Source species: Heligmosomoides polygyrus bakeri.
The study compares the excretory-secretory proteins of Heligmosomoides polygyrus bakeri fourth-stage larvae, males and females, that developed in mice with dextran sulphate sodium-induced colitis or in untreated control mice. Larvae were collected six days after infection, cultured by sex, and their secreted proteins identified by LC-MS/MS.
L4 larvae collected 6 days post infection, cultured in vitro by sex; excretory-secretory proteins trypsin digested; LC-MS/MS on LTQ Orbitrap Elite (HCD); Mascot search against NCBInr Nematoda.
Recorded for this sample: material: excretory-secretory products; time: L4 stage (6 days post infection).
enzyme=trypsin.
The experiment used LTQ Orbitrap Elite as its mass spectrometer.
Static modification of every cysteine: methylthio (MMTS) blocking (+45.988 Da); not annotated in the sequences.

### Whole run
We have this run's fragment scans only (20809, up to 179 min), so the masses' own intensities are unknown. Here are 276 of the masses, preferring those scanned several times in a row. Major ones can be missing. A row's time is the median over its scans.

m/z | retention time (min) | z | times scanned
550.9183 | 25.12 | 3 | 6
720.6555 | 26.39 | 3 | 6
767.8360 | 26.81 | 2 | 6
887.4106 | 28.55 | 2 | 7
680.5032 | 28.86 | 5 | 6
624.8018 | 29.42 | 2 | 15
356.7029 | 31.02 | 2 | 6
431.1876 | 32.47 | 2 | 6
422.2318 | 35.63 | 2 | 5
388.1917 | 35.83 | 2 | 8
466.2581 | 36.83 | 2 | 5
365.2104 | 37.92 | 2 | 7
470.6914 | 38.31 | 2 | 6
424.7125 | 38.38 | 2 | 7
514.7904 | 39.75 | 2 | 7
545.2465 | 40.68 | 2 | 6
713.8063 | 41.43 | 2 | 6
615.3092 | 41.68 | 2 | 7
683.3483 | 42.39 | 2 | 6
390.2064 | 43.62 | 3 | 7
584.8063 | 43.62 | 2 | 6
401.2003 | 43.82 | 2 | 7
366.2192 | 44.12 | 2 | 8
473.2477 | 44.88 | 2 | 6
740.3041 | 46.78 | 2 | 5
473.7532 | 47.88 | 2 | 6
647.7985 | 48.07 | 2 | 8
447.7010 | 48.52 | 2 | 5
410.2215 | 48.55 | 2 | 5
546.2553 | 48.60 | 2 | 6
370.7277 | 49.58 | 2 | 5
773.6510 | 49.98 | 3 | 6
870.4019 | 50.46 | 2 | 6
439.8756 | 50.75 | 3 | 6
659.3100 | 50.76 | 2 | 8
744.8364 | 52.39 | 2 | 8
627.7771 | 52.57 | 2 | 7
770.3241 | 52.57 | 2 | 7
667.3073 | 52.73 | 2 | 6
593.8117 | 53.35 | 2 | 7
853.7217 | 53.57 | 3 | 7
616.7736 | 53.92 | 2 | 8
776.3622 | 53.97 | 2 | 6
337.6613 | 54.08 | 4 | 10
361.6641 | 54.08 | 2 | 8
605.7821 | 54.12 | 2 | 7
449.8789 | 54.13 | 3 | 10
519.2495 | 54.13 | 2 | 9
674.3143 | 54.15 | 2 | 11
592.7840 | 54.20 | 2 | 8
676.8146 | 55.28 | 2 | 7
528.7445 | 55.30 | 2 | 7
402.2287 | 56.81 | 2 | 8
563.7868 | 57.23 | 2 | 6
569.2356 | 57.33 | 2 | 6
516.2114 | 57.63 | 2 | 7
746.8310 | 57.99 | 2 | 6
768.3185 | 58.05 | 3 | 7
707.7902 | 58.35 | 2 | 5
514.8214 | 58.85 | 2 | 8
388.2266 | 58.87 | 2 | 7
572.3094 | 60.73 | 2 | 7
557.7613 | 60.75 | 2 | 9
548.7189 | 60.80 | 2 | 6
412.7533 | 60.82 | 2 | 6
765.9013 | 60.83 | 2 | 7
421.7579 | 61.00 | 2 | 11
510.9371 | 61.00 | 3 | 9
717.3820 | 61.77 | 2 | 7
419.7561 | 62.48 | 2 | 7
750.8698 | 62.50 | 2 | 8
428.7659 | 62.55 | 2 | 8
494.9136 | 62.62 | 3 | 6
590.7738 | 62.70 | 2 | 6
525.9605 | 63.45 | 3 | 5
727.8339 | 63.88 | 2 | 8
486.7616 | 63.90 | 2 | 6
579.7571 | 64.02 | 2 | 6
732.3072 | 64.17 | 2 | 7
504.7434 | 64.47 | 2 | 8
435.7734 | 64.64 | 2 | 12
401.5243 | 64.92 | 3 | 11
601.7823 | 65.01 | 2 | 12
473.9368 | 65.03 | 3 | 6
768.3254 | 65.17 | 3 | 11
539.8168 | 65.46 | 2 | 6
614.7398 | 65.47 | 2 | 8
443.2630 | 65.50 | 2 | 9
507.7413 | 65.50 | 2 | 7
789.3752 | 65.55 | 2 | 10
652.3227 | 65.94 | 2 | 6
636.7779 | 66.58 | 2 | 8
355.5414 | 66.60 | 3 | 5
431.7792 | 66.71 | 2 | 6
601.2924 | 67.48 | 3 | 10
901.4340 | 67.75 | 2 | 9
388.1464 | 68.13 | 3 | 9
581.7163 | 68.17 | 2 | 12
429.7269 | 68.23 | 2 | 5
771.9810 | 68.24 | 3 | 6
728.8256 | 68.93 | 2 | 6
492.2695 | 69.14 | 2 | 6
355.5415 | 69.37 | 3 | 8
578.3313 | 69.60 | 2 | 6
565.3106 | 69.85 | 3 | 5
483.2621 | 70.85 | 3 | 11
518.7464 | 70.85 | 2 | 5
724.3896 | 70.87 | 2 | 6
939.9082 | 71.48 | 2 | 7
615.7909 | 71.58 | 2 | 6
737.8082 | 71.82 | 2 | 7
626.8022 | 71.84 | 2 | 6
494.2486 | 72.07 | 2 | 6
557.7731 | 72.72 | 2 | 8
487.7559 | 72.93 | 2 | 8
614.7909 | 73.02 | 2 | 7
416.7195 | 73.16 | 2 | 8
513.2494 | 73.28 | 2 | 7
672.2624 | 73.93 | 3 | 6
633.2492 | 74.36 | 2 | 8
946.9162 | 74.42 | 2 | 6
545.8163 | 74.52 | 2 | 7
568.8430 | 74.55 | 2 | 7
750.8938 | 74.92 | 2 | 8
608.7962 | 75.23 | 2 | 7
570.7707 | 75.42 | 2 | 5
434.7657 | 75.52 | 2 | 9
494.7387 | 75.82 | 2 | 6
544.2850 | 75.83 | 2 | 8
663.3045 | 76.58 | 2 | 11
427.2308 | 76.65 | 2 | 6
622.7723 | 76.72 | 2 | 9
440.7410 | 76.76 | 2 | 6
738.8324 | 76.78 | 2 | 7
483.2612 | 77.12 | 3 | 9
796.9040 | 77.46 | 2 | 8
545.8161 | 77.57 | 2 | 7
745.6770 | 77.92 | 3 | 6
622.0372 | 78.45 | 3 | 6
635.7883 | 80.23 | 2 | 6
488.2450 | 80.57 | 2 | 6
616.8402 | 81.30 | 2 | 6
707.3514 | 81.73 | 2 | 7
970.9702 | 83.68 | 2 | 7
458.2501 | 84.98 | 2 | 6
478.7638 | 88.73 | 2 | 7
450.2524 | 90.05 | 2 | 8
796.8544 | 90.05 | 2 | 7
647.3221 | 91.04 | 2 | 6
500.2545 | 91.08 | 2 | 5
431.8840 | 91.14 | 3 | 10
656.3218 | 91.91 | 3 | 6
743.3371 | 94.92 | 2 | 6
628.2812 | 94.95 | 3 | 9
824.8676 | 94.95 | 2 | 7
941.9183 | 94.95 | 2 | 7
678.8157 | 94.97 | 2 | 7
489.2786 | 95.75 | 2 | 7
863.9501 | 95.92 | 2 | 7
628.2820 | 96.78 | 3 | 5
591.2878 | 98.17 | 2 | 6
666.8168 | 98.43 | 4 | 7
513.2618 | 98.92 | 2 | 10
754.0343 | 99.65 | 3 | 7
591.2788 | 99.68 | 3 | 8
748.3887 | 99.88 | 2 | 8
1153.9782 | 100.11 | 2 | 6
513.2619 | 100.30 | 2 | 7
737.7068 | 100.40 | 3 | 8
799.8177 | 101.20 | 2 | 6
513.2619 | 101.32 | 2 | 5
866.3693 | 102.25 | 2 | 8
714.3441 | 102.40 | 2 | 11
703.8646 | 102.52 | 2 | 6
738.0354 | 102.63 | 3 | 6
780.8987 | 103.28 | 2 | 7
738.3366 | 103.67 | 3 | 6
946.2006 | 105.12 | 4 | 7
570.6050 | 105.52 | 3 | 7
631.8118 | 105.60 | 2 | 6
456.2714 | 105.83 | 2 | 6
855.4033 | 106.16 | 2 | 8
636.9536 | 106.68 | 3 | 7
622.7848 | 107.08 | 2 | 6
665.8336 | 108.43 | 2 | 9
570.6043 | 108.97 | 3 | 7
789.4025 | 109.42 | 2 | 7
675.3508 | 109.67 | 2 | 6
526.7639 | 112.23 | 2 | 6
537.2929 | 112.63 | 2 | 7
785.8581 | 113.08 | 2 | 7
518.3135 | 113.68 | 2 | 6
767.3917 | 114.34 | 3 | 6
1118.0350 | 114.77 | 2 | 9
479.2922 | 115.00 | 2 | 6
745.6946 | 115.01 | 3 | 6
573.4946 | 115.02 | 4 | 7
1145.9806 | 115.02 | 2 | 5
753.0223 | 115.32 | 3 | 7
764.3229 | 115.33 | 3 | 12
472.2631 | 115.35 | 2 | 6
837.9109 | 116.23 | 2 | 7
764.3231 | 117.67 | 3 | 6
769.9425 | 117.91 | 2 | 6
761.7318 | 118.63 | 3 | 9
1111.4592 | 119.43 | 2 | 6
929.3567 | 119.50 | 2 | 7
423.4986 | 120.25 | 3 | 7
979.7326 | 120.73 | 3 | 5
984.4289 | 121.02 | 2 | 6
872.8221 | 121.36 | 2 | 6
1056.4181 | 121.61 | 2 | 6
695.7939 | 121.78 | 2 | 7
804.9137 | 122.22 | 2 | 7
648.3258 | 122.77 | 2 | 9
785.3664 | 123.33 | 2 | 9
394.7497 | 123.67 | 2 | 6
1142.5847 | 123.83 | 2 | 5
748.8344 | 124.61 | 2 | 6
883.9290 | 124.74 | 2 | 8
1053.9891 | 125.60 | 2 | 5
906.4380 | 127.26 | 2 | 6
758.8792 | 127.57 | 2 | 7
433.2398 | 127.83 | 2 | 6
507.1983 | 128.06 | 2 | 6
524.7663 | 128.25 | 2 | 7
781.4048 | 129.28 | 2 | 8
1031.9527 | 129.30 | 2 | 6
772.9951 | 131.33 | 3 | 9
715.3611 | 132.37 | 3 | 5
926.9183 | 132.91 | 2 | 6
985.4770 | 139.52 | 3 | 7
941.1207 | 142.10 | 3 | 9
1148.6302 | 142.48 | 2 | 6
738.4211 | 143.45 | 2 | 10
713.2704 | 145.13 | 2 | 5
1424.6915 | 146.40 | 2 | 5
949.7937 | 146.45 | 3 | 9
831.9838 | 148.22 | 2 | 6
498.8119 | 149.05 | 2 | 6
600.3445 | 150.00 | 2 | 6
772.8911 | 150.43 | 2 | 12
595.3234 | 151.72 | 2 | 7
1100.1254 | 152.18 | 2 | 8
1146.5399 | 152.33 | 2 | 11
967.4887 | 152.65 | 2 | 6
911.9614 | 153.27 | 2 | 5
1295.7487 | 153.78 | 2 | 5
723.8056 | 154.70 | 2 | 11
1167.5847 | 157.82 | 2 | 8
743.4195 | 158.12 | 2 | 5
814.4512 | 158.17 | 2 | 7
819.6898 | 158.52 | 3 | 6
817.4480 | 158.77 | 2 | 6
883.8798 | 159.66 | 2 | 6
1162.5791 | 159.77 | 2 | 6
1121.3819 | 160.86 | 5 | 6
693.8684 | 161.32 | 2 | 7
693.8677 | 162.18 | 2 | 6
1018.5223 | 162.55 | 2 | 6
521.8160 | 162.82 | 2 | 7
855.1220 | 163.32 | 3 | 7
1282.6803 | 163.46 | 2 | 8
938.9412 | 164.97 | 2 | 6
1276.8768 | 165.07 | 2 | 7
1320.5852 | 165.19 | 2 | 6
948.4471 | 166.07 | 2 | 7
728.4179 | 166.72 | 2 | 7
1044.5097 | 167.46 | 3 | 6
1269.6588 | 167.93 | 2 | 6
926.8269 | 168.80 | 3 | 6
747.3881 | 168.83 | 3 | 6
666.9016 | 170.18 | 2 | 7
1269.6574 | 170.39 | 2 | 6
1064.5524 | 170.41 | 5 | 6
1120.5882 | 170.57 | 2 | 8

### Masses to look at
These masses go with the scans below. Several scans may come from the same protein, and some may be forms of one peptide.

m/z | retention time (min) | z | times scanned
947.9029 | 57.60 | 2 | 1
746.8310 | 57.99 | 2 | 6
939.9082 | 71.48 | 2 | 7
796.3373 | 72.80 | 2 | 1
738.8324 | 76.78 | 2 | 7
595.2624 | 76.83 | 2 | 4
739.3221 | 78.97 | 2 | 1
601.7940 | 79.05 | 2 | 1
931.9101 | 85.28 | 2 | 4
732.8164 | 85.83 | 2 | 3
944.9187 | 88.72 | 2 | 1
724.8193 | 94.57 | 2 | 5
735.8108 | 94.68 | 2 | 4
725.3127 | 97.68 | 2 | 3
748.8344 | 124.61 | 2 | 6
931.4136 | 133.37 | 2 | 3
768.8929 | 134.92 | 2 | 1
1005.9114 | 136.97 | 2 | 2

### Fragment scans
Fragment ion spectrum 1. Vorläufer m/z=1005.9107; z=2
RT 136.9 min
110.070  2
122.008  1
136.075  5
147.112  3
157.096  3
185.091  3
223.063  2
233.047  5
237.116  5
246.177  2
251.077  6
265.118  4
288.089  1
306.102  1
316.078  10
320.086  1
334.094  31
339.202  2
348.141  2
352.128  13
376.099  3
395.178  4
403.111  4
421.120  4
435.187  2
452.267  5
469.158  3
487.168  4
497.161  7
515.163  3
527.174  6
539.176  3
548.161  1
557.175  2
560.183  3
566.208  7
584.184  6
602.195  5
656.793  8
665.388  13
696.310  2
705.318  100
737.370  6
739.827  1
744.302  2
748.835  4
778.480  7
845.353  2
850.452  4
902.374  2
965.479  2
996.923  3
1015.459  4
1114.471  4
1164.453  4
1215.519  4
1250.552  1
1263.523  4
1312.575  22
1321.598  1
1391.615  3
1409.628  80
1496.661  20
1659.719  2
Shortlist:
  CTTYSPPTCDIATGLCVK (almost certain, 99%)
From: Venom allergen/ancylostoma secreted protein-like 1 isoform 3 (G4XWW5)
Fragment matches:
a1: 122.008
Imm-Y: 136.075
y1: 147.112
int. SP-CO: 157.096
int. SP: 185.091
int. TY: 265.118
y3: 395.178
a4: 487.168
b4: 515.163
int. PPTCD: 560.183
b5-H2O: 584.184
b5: 602.195
y12²⁺: 656.793
y13-H2O²⁺: 696.310
y13²⁺: 705.318
y7: 737.370
y14-H2O²⁺: 739.827
y14²⁺: 748.835
y8: 850.452
y9: 965.479
y10: 1114.471
y11: 1215.519
y12: 1312.575
y13-H2O: 1391.615
y13: 1409.628
y14: 1496.661
y15: 1659.719

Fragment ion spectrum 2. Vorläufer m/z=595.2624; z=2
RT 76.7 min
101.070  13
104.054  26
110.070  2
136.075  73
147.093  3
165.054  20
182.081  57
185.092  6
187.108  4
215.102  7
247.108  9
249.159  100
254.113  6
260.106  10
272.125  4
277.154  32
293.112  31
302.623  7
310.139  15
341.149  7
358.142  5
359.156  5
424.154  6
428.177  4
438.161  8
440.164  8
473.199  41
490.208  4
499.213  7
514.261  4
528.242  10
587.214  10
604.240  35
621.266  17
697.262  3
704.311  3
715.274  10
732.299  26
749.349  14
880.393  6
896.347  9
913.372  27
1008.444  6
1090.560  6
Shortlist:
  YLPSSSNMQY (more likely than not, 70%)
From: Venom allergen/ancylostoma secreted protein-like 1 isoform 3 (G4XWW5), if the peptide is right
Fragment matches:
Imm-Q: 101.070
Imm-M: 104.054
Imm-Y: 136.075
y1: 182.081
int. PS: 185.092
a2: 249.159
int. PSS-H2O: 254.113
int. MQ: 260.106
int. PSS: 272.125
b2: 277.154
y2-NH3: 293.112
y2: 310.139
int. PSSS: 359.156
y3-NH3: 424.154
int. PSSSN: 473.199
int. PSSSNM: 604.240
b7: 749.349
b8: 880.393
y8-NH3: 896.347
y8: 913.372
b9: 1008.444

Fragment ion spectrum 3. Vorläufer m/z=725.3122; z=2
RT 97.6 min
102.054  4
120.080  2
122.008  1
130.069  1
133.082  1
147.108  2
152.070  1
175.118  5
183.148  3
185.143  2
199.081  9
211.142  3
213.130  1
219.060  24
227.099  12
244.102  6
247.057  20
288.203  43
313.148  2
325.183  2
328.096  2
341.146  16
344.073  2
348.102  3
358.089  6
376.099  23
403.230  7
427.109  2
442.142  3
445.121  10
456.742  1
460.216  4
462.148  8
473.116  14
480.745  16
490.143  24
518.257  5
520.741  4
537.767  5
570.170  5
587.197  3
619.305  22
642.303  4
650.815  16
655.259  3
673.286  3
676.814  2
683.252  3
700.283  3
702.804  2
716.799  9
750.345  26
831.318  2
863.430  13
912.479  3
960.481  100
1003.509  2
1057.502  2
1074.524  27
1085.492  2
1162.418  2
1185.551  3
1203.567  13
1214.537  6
Shortlist:
  CPQ[Deamidated]NPLMTDDLR (about even, 50%)
  CPQ[Deamidated]NPLMTDDIR (about even, 50%)
I/L variants: identical fragment masses.
From: Venom allergen/ancylostoma secreted protein-like 1 isoform 3 (G4XWW5)
Fragment matches for the leading candidate:
a1: 122.008
y1: 175.118
int. PL-CO: 183.148
int. PL: 211.142
a2: 219.060
b2: 247.057
y2: 288.203
int. PQ[Deamidated]N: 341.146
a3: 348.102
b3-H2O: 358.089
b3: 376.099
y3: 403.230
a4: 462.148
b4-NH3: 473.116
y8²⁺: 480.745
b4: 490.143
y4: 518.257
y9²⁺: 537.767
b5-NH3: 570.170
b5: 587.197
y5: 619.305
y11-NH3²⁺: 642.303
y11²⁺: 650.815
int. PLMTDD: 673.286
b6-NH3: 683.252
b6: 700.283
parent-NH3²⁺: 716.799
y6: 750.345
b7: 831.318
y7: 863.430
y8: 960.481
y9-NH3: 1057.502
y9: 1074.524
b10: 1162.418
y10-H2O: 1185.551
y10: 1203.567

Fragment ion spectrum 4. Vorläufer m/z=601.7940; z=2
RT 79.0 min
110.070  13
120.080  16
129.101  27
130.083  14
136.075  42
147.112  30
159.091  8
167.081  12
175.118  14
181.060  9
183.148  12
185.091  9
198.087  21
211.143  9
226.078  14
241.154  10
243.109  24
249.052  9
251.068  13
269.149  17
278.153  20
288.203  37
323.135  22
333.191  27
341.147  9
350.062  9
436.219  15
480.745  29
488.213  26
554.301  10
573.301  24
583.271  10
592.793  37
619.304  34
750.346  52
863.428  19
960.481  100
Shortlist:
  QNPLMTDDLR (about even, 50%)
  QNPLMTDDIR (about even, 50%)
I/L variants: identical fragment masses.
From: Venom allergen/ancylostoma secreted protein-like 1 isoform 3 (G4XWW5)
Fragment matches for the leading candidate:
y1: 175.118
int. PL-CO: 183.148
int. PL: 211.143
b2: 243.109
y2: 288.203
b3-NH3: 323.135
b4-NH3: 436.219
y8²⁺: 480.745
parent-H2O²⁺: 592.793
y5: 619.304
y6: 750.346
y7: 863.428
y8: 960.481

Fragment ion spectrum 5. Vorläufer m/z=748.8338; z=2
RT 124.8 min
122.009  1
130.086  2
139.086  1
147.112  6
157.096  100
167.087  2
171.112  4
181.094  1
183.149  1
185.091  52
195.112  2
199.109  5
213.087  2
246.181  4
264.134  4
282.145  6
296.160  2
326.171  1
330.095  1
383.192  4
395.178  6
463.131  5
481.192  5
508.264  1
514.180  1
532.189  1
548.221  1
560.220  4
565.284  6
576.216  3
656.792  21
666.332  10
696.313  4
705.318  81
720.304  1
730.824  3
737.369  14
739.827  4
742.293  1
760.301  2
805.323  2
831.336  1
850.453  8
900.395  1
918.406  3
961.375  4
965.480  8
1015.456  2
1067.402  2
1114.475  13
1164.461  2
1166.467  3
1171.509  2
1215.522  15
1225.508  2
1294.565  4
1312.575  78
Relative to scan 1, this peptide measures about 514.15 Da lighter. Shared peaks include scan 1's y7, y8, y9, y10, y11, y12, y12²⁺ and y13²⁺.
Shortlist:
  SPPTCDIATGLCVK (almost certain, 99%)
From: Venom allergen/ancylostoma secreted protein-like 1 isoform 3 (G4XWW5)
Fragment matches:
y1-NH3: 130.086
y1: 147.112
a2: 157.096
int. GL: 171.112
b2: 185.091
int. PP: 195.112
int. PT: 199.109
y2: 246.181
b3-H2O: 264.134
b3: 282.145
int. PPT: 296.160
b4: 383.192
y3: 395.178
int. PTCD: 463.131
y4: 508.264
b5-H2O: 514.180
b5: 532.189
y5: 565.284
int. PTCDI: 576.216
y12²⁺: 656.792
y6: 666.332
y13-H2O²⁺: 696.313
y13²⁺: 705.318
y7: 737.369
parent-H2O²⁺: 739.827
b7-H2O: 742.293
b7: 760.301
b8: 831.336
y8: 850.453
y9: 965.480
y10: 1114.475
y11: 1215.522
y12-H2O: 1294.565
y12: 1312.575

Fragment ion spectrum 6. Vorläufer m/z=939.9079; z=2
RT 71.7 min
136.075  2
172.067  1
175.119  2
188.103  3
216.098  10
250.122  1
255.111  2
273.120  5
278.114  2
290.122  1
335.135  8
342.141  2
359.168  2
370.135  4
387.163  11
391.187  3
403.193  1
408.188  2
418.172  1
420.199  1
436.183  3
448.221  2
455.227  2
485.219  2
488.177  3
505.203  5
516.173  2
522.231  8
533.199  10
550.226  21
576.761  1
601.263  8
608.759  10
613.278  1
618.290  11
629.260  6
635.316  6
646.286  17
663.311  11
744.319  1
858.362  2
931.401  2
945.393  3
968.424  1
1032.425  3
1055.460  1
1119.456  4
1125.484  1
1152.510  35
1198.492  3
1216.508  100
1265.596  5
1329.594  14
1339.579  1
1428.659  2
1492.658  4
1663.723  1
Shortlist:
  NTGNYLPSSSNMQYM[Oxidation]R (almost certain, 99%)
From: Venom allergen/ancylostoma secreted protein-like 1 isoform 3 (G4XWW5)
Fragment matches:
Imm-Y: 136.075
y1: 175.119
a2: 188.103
b2: 216.098
b3-H2O: 255.111
b3: 273.120
int. NY: 278.114
int. GNY: 335.135
a4: 359.168
b4-NH3: 370.135
b4: 387.163
int. TGNY: 436.183
int. GNYL: 448.221
y3: 485.219
a5: 522.231
b5-NH3: 533.199
b5: 550.226
y10-CH4SO²⁺: 576.761
y10²⁺: 608.759
y4: 613.278
a6: 635.316
b6-NH3: 646.286
b6: 663.311
y5: 744.319
y6: 858.362
parent-NH3²⁺: 931.401
y7: 945.393
y8-CH4SO: 968.424
y8: 1032.425
y9-CH4SO: 1055.460
y9: 1119.456
y10-CH4SO: 1152.510
y10-H2O: 1198.492
y10: 1216.508
y11-CH4SO: 1265.596
y11: 1329.594
y12-CH4SO: 1428.659
y12: 1492.658
y14: 1663.723

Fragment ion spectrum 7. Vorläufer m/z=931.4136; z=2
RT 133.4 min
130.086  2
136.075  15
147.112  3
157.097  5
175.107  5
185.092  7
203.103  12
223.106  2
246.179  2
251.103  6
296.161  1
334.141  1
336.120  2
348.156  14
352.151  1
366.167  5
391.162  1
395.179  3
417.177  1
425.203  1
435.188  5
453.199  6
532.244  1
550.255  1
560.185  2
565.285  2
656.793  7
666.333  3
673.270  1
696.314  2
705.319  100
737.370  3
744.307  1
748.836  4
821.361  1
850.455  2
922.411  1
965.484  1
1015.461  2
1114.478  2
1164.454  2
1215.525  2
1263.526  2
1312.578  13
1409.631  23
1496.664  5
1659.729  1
Relative to scan 1, the neutral mass is about 148.99 Da lighter. Recurring here: that scan's y11, y12, y12²⁺, y13, y13²⁺, y14, y14²⁺ and y15. Shifted by that mass: scan 1's b4 to 366.167 (b3 here), b5 to 453.199 (b4 here).
Shortlist:
  TTYSPPTCDIATGLCVK (almost certain, 99%)
From: Venom allergen/ancylostoma secreted protein-like 1 isoform 3 (G4XWW5)
Fragment matches:
y1-NH3: 130.086
Imm-Y: 136.075
y1: 147.112
a2: 175.107
b2-H2O: 185.092
b2: 203.103
y2: 246.179
int. YS: 251.103
int. PPT: 296.161
int. TYS-H2O: 334.141
b3-H2O: 348.156
int. TYS: 352.151
b3: 366.167
y3: 395.179
a4: 425.203
b4-H2O: 435.188
b4: 453.199
b5-H2O: 532.244
b5: 550.255
int. PPTCD: 560.185
y5: 565.285
y12²⁺: 656.793
y6: 666.333
int. PPTCDI: 673.270
y13-H2O²⁺: 696.314
y13²⁺: 705.319
y7: 737.370
y14²⁺: 748.836
y15-H2O²⁺: 821.361
y8: 850.455
parent-H2O²⁺: 922.411
y9: 965.484
y10: 1114.478
y11: 1215.525
y12: 1312.578
y13: 1409.631
y14: 1496.664
y15: 1659.729

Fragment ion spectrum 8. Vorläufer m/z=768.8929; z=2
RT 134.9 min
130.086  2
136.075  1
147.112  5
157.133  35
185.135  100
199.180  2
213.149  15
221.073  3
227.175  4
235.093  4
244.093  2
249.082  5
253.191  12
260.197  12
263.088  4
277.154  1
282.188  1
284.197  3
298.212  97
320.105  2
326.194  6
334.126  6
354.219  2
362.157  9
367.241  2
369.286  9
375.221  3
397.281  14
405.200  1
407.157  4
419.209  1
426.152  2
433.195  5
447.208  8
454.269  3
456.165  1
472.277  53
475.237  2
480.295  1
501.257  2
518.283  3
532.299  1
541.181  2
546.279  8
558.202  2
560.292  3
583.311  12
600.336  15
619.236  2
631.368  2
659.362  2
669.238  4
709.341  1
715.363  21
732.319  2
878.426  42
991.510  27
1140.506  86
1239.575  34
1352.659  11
Shortlist:
  ALLVCLYDQPDLK (almost certain, 99%)
From: Venom allergen/ancylostoma secreted protein-like 1 isoform 3 (G4XWW5)
Fragment matches:
y1-NH3: 130.086
Imm-Y: 136.075
y1: 147.112
a2: 157.133
int. LL-CO: 199.180
int. LL: 227.175
int. CL-CO: 235.093
int. DQ: 244.093
y2: 260.197
int. CL: 263.088
int. LY: 277.154
b3: 298.212
int. LVC: 362.157
a4: 369.286
y3: 375.221
b4: 397.281
int. YDQ: 407.157
int. CLY: 426.152
y4-H2O: 454.269
y4: 472.277
a5: 518.283
int. CLYD: 541.181
b5: 546.279
y5-NH3: 583.311
y5: 600.336
a6: 631.368
b6: 659.362
y6: 715.363
y7: 878.426
y8: 991.510
y9: 1140.506
y10: 1239.575
y11: 1352.659

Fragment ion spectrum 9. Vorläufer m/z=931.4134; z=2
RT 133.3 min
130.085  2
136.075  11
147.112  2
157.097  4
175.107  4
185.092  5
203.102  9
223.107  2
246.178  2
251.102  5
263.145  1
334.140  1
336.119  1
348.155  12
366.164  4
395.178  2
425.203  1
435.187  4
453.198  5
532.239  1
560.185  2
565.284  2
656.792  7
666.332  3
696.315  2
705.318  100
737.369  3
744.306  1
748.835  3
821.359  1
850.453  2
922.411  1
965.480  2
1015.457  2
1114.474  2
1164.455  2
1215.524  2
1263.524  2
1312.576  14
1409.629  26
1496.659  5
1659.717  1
The same precursor as scan 7 and at about the same time. Recurring here: that scan's y11, y12, y12²⁺, y13, y13²⁺, y14, y14²⁺ and y15.
Shortlist:
  TTYSPPTCDIATGLCVK (almost certain, 99%)
From: Venom allergen/ancylostoma secreted protein-like 1 isoform 3 (G4XWW5)
Fragment matches:
y1-NH3: 130.085
Imm-Y: 136.075
y1: 147.112
a2: 175.107
b2-H2O: 185.092
b2: 203.102
int. YS-CO: 223.107
y2: 246.178
int. YS: 251.102
b3-H2O: 348.155
b3: 366.164
y3: 395.178
a4: 425.203
b4-H2O: 435.187
b4: 453.198
b5-H2O: 532.239
int. PPTCD: 560.185
y5: 565.284
y12²⁺: 656.792
y6: 666.332
y13-H2O²⁺: 696.315
y13²⁺: 705.318
y7: 737.369
y14²⁺: 748.835
y15-H2O²⁺: 821.359
y8: 850.453
parent-H2O²⁺: 922.411
y9: 965.480
y10: 1114.474
y11: 1215.524
y12: 1312.576
y13: 1409.629
y14: 1496.659
y15: 1659.717

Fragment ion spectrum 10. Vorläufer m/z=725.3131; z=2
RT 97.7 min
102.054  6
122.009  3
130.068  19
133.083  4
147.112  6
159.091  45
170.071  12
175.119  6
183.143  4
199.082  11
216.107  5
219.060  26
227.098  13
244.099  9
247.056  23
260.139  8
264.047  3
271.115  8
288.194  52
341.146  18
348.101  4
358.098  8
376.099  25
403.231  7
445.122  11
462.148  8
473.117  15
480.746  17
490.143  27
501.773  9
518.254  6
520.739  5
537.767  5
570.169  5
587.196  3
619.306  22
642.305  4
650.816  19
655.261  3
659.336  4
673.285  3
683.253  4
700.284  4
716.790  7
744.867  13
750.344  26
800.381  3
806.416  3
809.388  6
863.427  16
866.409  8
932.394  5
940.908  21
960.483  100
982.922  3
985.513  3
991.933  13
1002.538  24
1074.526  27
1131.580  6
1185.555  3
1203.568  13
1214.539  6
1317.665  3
Shortlist:
  CPQ[Deamidated]NPLMTDDLR (about even, 50%)
  CPQ[Deamidated]NPLMTDDIR (about even, 50%)
I/L variants: identical fragment masses.
From: Venom allergen/ancylostoma secreted protein-like 1 isoform 3 (G4XWW5)
Fragment matches for the leading candidate:
a1: 122.009
y1: 175.119
a2: 219.060
b2: 247.056
int. PQ[Deamidated]N: 341.146
a3: 348.101
b3: 376.099
y3: 403.231
a4: 462.148
b4-NH3: 473.117
y8²⁺: 480.746
b4: 490.143
y4: 518.254
y9²⁺: 537.767
b5-NH3: 570.169
b5: 587.196
y5: 619.306
y11-NH3²⁺: 642.305
y11²⁺: 650.816
int. PLMTDD: 673.285
b6-NH3: 683.253
b6: 700.284
parent-NH3²⁺: 716.790
y6: 750.344
y7: 863.427
y8: 960.483
y9: 1074.526
y10-H2O: 1185.555
y10: 1203.568

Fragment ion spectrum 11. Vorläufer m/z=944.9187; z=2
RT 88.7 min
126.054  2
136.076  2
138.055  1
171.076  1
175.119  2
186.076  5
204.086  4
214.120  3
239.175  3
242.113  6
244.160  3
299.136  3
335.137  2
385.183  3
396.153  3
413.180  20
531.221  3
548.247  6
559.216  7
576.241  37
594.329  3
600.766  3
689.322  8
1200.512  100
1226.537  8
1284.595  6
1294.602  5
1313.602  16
Shortlist:
  [Delta:H(2)C(2)]-NTGNYLPSSSNMQYMR (less likely, 35%)
From: Venom allergen/ancylostoma secreted protein-like 1 isoform 3 (G4XWW5), if the peptide is right
Fragment matches:
Imm-Y: 136.076
y1: 175.119
a2: 214.120
b2: 242.113
b3: 299.136
int. GNY: 335.137
a4: 385.183
b4-NH3: 396.153
b4: 413.180
a5: 548.247
b5-NH3: 559.216
b5: 576.241
y10²⁺: 600.766
b6: 689.322
y10: 1200.512
y11: 1313.602

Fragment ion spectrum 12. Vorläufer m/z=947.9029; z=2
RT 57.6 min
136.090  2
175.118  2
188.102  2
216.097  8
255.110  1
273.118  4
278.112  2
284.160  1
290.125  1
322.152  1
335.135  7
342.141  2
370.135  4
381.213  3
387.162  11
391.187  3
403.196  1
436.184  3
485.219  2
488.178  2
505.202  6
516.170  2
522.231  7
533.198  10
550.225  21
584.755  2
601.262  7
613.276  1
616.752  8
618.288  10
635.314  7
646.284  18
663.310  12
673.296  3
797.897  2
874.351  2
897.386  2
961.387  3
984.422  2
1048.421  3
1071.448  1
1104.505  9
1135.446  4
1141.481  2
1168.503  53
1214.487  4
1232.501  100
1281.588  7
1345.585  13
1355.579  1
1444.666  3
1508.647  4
Relative to scan 6, this peptide measures about 15.99 Da heavier. Shared peaks include that scan's b2, b3, b4, b5, b6, y1, y3 and y4. Moved by the same mass: scan 6's y6 to 874.351, y7 to 961.387, y8 to 1048.421, y9 to 1135.446, y10 to 1232.501.
Shortlist:
  NTGNYLPSSSNM[Oxidation]QYM[Oxidation]R (almost certain, 99%)
From: Venom allergen/ancylostoma secreted protein-like 1 isoform 3 (G4XWW5)
Fragment matches:
y1: 175.118
a2: 188.102
b2: 216.097
b3-H2O: 255.110
b3: 273.118
int. NY: 278.112
y2: 322.152
int. GNY: 335.135
b4-NH3: 370.135
b4: 387.162
int. TGNY: 436.184
y3: 485.219
a5: 522.231
b5-NH3: 533.198
b5: 550.225
y10-CH4SO²⁺: 584.755
y4: 613.276
y10²⁺: 616.752
a6: 635.314
b6-NH3: 646.284
b6: 663.310
y11²⁺: 673.296
y6: 874.351
y7-CH4SO: 897.386
y7: 961.387
y8-CH4SO: 984.422
y8: 1048.421
y9-CH4SO: 1071.448
y9: 1135.446
y10-CH4SO: 1168.503
y10-H2O: 1214.487
y10: 1232.501
y11-CH4SO: 1281.588
y11: 1345.585
y12: 1508.647

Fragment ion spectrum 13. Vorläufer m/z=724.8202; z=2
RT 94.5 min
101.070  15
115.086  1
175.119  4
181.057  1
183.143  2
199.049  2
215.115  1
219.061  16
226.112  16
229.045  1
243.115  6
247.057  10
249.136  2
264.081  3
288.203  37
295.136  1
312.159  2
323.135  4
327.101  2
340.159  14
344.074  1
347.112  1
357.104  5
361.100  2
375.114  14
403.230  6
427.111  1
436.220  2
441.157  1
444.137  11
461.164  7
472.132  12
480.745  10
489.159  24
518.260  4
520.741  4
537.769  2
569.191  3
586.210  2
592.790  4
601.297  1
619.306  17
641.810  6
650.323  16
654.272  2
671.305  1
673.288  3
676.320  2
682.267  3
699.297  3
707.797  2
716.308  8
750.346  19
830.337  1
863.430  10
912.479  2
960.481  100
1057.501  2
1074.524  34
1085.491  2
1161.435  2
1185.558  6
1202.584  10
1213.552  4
Shortlist:
  CPQNPLMTDDLR (more likely than not, 65%)
  CPQNPLMTDDIR (less likely, 30%)
I/L variants: identical fragment masses.
From: Venom allergen/ancylostoma secreted protein-like 1 isoform 3 (G4XWW5)
Fragment matches for the leading candidate:
Imm-Q: 101.070
y1: 175.119
a2: 219.061
b2-H2O: 229.045
b2: 247.057
y2: 288.203
b3-H2O: 357.104
b3: 375.114
y3: 403.230
a4: 461.164
b4-NH3: 472.132
y8²⁺: 480.745
b4: 489.159
y4: 518.260
y9²⁺: 537.769
b5-NH3: 569.191
b5: 586.210
y10-H2O²⁺: 592.790
y5-H2O: 601.297
y5: 619.306
y11-NH3²⁺: 641.810
y11²⁺: 650.323
a6: 671.305
int. PLMTDD: 673.288
b6-NH3: 682.267
b6: 699.297
parent-NH3²⁺: 716.308
y6: 750.346
b7: 830.337
y7: 863.430
y8: 960.481
y9-NH3: 1057.501
y9: 1074.524
b10: 1161.435
y10-NH3: 1185.558
y10: 1202.584

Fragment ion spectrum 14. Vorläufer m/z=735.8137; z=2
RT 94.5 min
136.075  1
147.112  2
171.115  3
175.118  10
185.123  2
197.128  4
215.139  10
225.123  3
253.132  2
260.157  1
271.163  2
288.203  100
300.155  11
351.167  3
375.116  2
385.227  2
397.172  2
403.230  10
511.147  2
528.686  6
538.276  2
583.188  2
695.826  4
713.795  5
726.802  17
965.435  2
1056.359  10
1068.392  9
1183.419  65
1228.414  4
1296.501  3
Shortlist: no peptide assigned

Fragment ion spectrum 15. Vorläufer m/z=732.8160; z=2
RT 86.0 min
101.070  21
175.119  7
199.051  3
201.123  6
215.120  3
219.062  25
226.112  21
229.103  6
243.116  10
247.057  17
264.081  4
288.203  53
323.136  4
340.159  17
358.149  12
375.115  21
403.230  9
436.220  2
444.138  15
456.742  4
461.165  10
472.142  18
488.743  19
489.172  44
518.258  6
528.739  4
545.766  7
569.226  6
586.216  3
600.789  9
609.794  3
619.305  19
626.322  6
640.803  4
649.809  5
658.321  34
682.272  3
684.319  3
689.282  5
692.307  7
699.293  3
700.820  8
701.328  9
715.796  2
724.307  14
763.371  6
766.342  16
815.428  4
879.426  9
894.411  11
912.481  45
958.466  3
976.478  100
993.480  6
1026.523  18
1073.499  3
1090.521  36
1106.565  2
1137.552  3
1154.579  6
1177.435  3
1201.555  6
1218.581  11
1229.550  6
Shortlist:
  CPQNPLM[Oxidation]TDDLR (more likely than not, 65%)
  CPQNPLM[Oxidation]TDDIR (less likely, 30%)
I/L variants: identical fragment masses.
From: Venom allergen/ancylostoma secreted protein-like 1 isoform 3 (G4XWW5)
Fragment matches for the leading candidate:
Imm-Q: 101.070
y1: 175.119
a2: 219.062
b2: 247.057
y2: 288.203
int. PQN: 340.159
b3: 375.115
y3: 403.230
y8-CH4SO²⁺: 456.742
y8²⁺: 488.743
y4: 518.258
y9²⁺: 545.766
b5: 586.216
y10-H2O²⁺: 600.789
y10²⁺: 609.794
y5: 619.305
y11-CH4SO²⁺: 626.322
y11-NH3²⁺: 649.809
y11²⁺: 658.321
b6-NH3: 682.272
int. PLM[Oxidation]TDD: 689.282
b6: 699.293
parent-CH4SO²⁺: 700.820
parent-NH3²⁺: 724.307
y6: 766.342
y7-CH4SO: 815.428
y7: 879.426
y8-CH4SO: 912.481
y8-H2O: 958.466
y8: 976.478
y9-CH4SO: 1026.523
y9-NH3: 1073.499
y9: 1090.521
y10-CH4SO: 1154.579
b10: 1177.435
y10-NH3: 1201.555
y10: 1218.581

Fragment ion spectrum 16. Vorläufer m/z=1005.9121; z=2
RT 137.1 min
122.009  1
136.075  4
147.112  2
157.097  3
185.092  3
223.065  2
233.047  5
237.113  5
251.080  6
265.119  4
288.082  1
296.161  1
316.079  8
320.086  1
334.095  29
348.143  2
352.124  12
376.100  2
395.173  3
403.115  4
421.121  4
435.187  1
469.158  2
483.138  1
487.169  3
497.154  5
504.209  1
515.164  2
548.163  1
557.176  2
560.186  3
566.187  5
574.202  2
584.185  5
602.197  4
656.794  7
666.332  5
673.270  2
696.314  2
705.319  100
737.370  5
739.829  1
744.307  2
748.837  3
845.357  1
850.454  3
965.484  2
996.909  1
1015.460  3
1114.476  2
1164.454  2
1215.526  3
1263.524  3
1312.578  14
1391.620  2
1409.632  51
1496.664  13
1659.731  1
The same precursor as scan 1 and at about the same time. The peaks in common include that scan's y11, y12, y12²⁺, y13, y13²⁺, y14, y14²⁺ and y15.
Shortlist:
  CTTYSPPTCDIATGLCVK (almost certain, 99%)
From: Venom allergen/ancylostoma secreted protein-like 1 isoform 3 (G4XWW5)
Fragment matches:
a1: 122.009
Imm-Y: 136.075
y1: 147.112
int. SP-CO: 157.097
int. SP: 185.092
int. TY: 265.119
int. PPT: 296.161
a4: 487.169
b4-H2O: 497.154
b4: 515.164
int. PPTCD: 560.186
a5: 574.202
b5-H2O: 584.185
b5: 602.197
y12²⁺: 656.794
y6: 666.332
int. PPTCDI: 673.270
y13-H2O²⁺: 696.314
y13²⁺: 705.319
y7: 737.370
y14-H2O²⁺: 739.829
y14²⁺: 748.837
y8: 850.454
y9: 965.484
parent-H2O²⁺: 996.909
y10: 1114.476
y11: 1215.526
y12: 1312.578
y13-H2O: 1391.620
y13: 1409.632
y14: 1496.664
y15: 1659.731

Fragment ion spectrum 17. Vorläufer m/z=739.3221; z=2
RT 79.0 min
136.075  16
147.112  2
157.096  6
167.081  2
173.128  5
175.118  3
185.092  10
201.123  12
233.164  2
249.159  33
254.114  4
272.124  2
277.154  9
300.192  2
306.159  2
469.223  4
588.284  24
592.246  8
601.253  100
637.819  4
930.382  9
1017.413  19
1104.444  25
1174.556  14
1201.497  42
Shortlist:
  YLPSSSNMQ[Deamidated]YMR (about even, 45%)
  YLPSSSN[Deamidated]MQYMR (about even, 40%)
These differ only in where the modification sits.
From: Venom allergen/ancylostoma secreted protein-like 1 isoform 3 (G4XWW5)
Fragment matches for the leading candidate:
Imm-Y: 136.075
int. PS-CO: 157.096
int. PS-H2O: 167.081
y1: 175.118
int. PS: 185.092
a2: 249.159
int. PSS-H2O: 254.114
int. PSS: 272.124
b2: 277.154
y2: 306.159
y3: 469.223
y10-H2O²⁺: 592.246
y10²⁺: 601.253
y7: 930.382
y8: 1017.413
y9: 1104.444
y10: 1201.497

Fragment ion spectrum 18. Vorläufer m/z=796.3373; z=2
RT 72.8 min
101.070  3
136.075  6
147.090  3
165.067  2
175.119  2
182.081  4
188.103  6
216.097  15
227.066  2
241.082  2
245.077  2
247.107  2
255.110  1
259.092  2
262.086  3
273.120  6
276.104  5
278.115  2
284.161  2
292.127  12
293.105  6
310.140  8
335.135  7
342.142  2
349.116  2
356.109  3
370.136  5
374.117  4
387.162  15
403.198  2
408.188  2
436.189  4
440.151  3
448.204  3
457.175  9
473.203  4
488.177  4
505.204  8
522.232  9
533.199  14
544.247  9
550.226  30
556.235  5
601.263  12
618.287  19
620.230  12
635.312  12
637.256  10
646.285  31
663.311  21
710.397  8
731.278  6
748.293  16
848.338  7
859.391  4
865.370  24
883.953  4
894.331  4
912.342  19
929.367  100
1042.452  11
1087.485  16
Relative to scan 6, this peptide measures about 287.14 Da lighter. Recurring here: that scan's b2, b3, b4, b5 and b6. Shifted by that mass: that scan's y5 to 457.175 (y3 here), y10 to 929.367 (y8 here), y11 to 1042.452 (y9 here).
Shortlist:
  NTGNYLPSSSNM[Oxidation]QY (highly likely, 95%)
From: Venom allergen/ancylostoma secreted protein-like 1 isoform 3 (G4XWW5)
Fragment matches:
Imm-Q: 101.070
Imm-Y: 136.075
y1: 182.081
a2: 188.103
b2: 216.097
b3-H2O: 255.110
int. NM[Oxidation]: 262.086
b3: 273.120
int. M[Oxidation]Q: 276.104
int. NY: 278.115
y2-H2O: 292.127
y2: 310.140
int. GNY: 335.135
int. SNM[Oxidation]: 349.116
b4-NH3: 370.136
b4: 387.162
y3-NH3: 440.151
y3: 457.175
a5: 522.232
b5-NH3: 533.199
b5: 550.226
a6: 635.312
b6-NH3: 646.285
b6: 663.311
y8-CH4SO: 865.370
y8-NH3: 912.342
y8: 929.367
y9: 1042.452

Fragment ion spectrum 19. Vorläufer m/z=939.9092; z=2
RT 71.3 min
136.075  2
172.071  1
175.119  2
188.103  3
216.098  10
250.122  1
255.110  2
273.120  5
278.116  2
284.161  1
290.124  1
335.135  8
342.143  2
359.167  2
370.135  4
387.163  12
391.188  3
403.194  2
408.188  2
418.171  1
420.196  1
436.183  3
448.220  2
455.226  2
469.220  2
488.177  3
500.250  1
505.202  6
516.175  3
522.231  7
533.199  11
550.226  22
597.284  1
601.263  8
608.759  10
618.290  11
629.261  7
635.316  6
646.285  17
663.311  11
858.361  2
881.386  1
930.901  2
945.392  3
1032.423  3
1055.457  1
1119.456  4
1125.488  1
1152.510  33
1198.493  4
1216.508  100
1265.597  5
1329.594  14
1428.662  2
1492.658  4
The same precursor as scan 6 and at about the same time. A modification may sit on another residue here, which would move the fragments between the two sites. The peaks in common include that scan's y6, y7, y8, y9, y10, y10²⁺, y11 and y12.
Shortlist:
  NTGNYLPSSSNM[Oxidation]QYMR (almost certain, 98%)
From: Venom allergen/ancylostoma secreted protein-like 1 isoform 3 (G4XWW5)
Fragment matches:
Imm-Y: 136.075
int. GN: 172.071
y1: 175.119
a2: 188.103
b2: 216.098
b3-H2O: 255.110
b3: 273.120
int. NY: 278.116
int. GNY: 335.135
a4: 359.167
b4-NH3: 370.135
b4: 387.163
int. TGNY: 436.183
int. GNYL: 448.220
y3: 469.220
a5: 522.231
b5-NH3: 533.199
b5: 550.226
y4: 597.284
y10²⁺: 608.759
a6: 635.316
b6-NH3: 646.285
b6: 663.311
y6: 858.361
parent-H2O²⁺: 930.901
y7: 945.392
y8: 1032.423
y9-CH4SO: 1055.457
y9: 1119.456
y10-CH4SO: 1152.510
y10-H2O: 1198.493
y10: 1216.508
y11-CH4SO: 1265.597
y11: 1329.594
y12-CH4SO: 1428.662
y12: 1492.658

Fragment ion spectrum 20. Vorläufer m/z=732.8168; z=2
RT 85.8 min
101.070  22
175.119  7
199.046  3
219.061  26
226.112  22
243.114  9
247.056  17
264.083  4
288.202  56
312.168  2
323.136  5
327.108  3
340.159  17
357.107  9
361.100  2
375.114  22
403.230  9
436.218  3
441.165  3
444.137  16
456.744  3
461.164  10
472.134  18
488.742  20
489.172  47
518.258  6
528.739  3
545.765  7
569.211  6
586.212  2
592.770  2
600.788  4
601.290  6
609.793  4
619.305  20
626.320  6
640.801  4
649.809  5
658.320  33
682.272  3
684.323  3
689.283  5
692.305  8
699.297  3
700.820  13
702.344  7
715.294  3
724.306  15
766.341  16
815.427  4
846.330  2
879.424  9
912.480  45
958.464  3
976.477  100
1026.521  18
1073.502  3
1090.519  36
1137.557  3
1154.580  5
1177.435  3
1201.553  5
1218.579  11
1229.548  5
Shortlist:
  CPQNPLM[Oxidation]TDDLR (more likely than not, 65%)
  CPQNPLM[Oxidation]TDDIR (less likely, 30%)
I/L variants: identical fragment masses.
From: Venom allergen/ancylostoma secreted protein-like 1 isoform 3 (G4XWW5)
Fragment matches for the leading candidate:
Imm-Q: 101.070
y1: 175.119
a2: 219.061
b2: 247.056
y2: 288.202
int. PQN: 340.159
b3-H2O: 357.107
b3: 375.114
y3: 403.230
y8-CH4SO²⁺: 456.744
b4-NH3: 472.134
y8²⁺: 488.742
y4: 518.258
y9²⁺: 545.765
b5: 586.212
y10-H2O²⁺: 600.788
y5-H2O: 601.290
y10²⁺: 609.793
y5: 619.305
y11-CH4SO²⁺: 626.320
y11-NH3²⁺: 649.809
y11²⁺: 658.320
b6-NH3: 682.272
int. PLM[Oxidation]TDD: 689.283
b6: 699.297
parent-CH4SO²⁺: 700.820
y6-CH4SO: 702.344
parent-NH3²⁺: 724.306
y6: 766.341
y7-CH4SO: 815.427
b7: 846.330
y7: 879.424
y8-CH4SO: 912.480
y8-H2O: 958.464
y8: 976.477
y9-CH4SO: 1026.521
y9-NH3: 1073.502
y9: 1090.519
y10-CH4SO: 1154.580
b10: 1177.435
y10-NH3: 1201.553
y10: 1218.579

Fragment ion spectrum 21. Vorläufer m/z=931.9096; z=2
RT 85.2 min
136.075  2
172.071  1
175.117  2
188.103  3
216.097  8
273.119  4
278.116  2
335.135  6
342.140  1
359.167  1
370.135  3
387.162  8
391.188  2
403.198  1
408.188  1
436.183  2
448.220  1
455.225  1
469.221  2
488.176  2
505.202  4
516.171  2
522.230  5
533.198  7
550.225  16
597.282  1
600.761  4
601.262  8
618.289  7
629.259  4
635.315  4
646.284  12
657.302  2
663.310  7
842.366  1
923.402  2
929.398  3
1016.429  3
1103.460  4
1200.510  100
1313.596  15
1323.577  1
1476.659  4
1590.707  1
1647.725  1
Against scan 6, the neutral mass is about 16.00 Da lighter. Shared peaks include scan 6's b2, b3, b4, b5, b6 and y1. Moved by the same mass: that scan's y3 to 469.221, y4 to 597.282, y6 to 842.366, y7 to 929.398, y8 to 1016.429.
Shortlist:
  NTGNYLPSSSNMQYMR (almost certain, 99%)
From: Venom allergen/ancylostoma secreted protein-like 1 isoform 3 (G4XWW5)
Fragment matches:
Imm-Y: 136.075
int. GN: 172.071
y1: 175.117
a2: 188.103
b2: 216.097
b3: 273.119
int. NY: 278.116
int. GNY: 335.135
a4: 359.167
b4-NH3: 370.135
b4: 387.162
int. TGNY: 436.183
int. GNYL: 448.220
y3: 469.221
a5: 522.230
b5-NH3: 533.198
b5: 550.225
y4: 597.282
y10²⁺: 600.761
a6: 635.315
b6-NH3: 646.284
y11²⁺: 657.302
b6: 663.310
y6: 842.366
parent-NH3²⁺: 923.402
y7: 929.398
y8: 1016.429
y9: 1103.460
y10: 1200.510
y11: 1313.596
y12: 1476.659
y13: 1590.707
y14: 1647.725

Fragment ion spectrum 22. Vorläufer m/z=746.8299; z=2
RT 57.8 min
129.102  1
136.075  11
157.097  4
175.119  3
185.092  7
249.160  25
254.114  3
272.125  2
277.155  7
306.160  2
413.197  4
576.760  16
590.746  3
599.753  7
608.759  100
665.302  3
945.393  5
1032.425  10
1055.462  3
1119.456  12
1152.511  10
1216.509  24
Against scan 6, the neutral mass is about 386.16 Da lighter. Recurring here: that scan's y1, y7, y8, y9, y10 and y10²⁺. Shifted by that mass: that scan's b6 to 277.155 (b2 here).
Shortlist:
  YLPSSSNM[Oxidation]QYMR (highly likely, 95%)
From: Venom allergen/ancylostoma secreted protein-like 1 isoform 3 (G4XWW5)
Fragment matches:
Imm-Y: 136.075
int. PS-CO: 157.097
y1: 175.119
int. PS: 185.092
a2: 249.160
int. PSS-H2O: 254.114
int. PSS: 272.125
b2: 277.155
y2: 306.160
y10-CH4SO²⁺: 576.760
y10-H2O²⁺: 599.753
y10²⁺: 608.759
y11²⁺: 665.302
y7: 945.393
y8: 1032.425
y9-CH4SO: 1055.462
y9: 1119.456
y10-CH4SO: 1152.511
y10: 1216.509

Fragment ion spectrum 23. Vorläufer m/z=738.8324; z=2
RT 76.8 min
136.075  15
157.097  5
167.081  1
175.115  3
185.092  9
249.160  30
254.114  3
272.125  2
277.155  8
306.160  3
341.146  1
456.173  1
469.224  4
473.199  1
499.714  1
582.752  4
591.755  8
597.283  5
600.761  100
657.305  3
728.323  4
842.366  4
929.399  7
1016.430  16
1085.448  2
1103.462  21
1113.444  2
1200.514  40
Relative to scan 22, this peptide measures about 15.99 Da lighter. The peaks in common include scan 22's b2 and y2. Moved by the same mass, divided by the ion's charge: that scan's y7 to 929.399, y8 to 1016.430, y9 to 1103.462, y10 to 1200.514, y10²⁺ to 600.761.
Shortlist:
  YLPSSSNMQYMR (almost certain, 99%)
From: Venom allergen/ancylostoma secreted protein-like 1 isoform 3 (G4XWW5)
Fragment matches:
Imm-Y: 136.075
int. PS-CO: 157.097
int. PS-H2O: 167.081
int. PS: 185.092
a2: 249.160
int. PSS-H2O: 254.114
int. PSS: 272.125
b2: 277.155
y2: 306.160
y3: 469.224
int. PSSSN: 473.199
y8-H2O²⁺: 499.714
y10-H2O²⁺: 591.755
y4: 597.283
y10²⁺: 600.761
y11²⁺: 657.305
y5: 728.323
y6: 842.366
y7: 929.399
y8: 1016.430
y9-H2O: 1085.448
y9: 1103.462
y10: 1200.514

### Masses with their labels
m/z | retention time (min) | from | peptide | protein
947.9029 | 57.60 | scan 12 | NTGNYLPSSSNM[Oxidation]QYM[Oxidation]R | Venom allergen/ancylostoma secreted protein-like 1 isoform 3 (G4XWW5)
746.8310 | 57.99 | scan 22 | YLPSSSNM[Oxidation]QYMR | Venom allergen/ancylostoma secreted protein-like 1 isoform 3 (G4XWW5)
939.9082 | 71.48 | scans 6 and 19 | NTGNYLPSSSNMQYM[Oxidation]R | Venom allergen/ancylostoma secreted protein-like 1 isoform 3 (G4XWW5)
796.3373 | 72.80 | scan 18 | NTGNYLPSSSNM[Oxidation]QY | Venom allergen/ancylostoma secreted protein-like 1 isoform 3 (G4XWW5)
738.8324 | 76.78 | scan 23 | YLPSSSNMQYMR | Venom allergen/ancylostoma secreted protein-like 1 isoform 3 (G4XWW5)
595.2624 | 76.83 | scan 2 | YLPSSSNMQY (uncertain) | Venom allergen/ancylostoma secreted protein-like 1 isoform 3 (G4XWW5), if the peptide is right
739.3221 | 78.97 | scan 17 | YLPSSSNMQ[Deamidated]YMR (site uncertain) | Venom allergen/ancylostoma secreted protein-like 1 isoform 3 (G4XWW5)
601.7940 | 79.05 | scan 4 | QNPLMTDDLR (I or L uncertain) | Venom allergen/ancylostoma secreted protein-like 1 isoform 3 (G4XWW5)
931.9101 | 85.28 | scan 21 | NTGNYLPSSSNMQYMR | Venom allergen/ancylostoma secreted protein-like 1 isoform 3 (G4XWW5)
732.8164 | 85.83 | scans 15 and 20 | CPQNPLM[Oxidation]TDDLR (I or L uncertain) | Venom allergen/ancylostoma secreted protein-like 1 isoform 3 (G4XWW5)
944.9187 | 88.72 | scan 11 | [Delta:H(2)C(2)]-NTGNYLPSSSNMQYMR (only a guess) | Venom allergen/ancylostoma secreted protein-like 1 isoform 3 (G4XWW5), if the peptide is right
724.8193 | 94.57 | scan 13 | CPQNPLMTDDLR (I or L uncertain) | Venom allergen/ancylostoma secreted protein-like 1 isoform 3 (G4XWW5)
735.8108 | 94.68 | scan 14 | no label | -
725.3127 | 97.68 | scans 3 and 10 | CPQ[Deamidated]NPLMTDDLR (I or L uncertain) | Venom allergen/ancylostoma secreted protein-like 1 isoform 3 (G4XWW5)
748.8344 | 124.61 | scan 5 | SPPTCDIATGLCVK | Venom allergen/ancylostoma secreted protein-like 1 isoform 3 (G4XWW5)
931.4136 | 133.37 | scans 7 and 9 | TTYSPPTCDIATGLCVK | Venom allergen/ancylostoma secreted protein-like 1 isoform 3 (G4XWW5)
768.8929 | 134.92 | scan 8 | ALLVCLYDQPDLK | Venom allergen/ancylostoma secreted protein-like 1 isoform 3 (G4XWW5)
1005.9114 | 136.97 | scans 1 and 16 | CTTYSPPTCDIATGLCVK | Venom allergen/ancylostoma secreted protein-like 1 isoform 3 (G4XWW5)

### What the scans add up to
- Scans 1, 3, 4, 5, 6, 7, 8, 9, 10, 12, 13, 15, 16, 17, 18, 19, 20, 21, 22 and 23: 9 peptides of Venom allergen/ancylostoma secreted protein-like 1 isoform 3 (G4XWW5). These scans cover residues 182-194, 216-233, 270-281 and 303-318 of its 459 residues. Scans 2 and 11 may belong here too.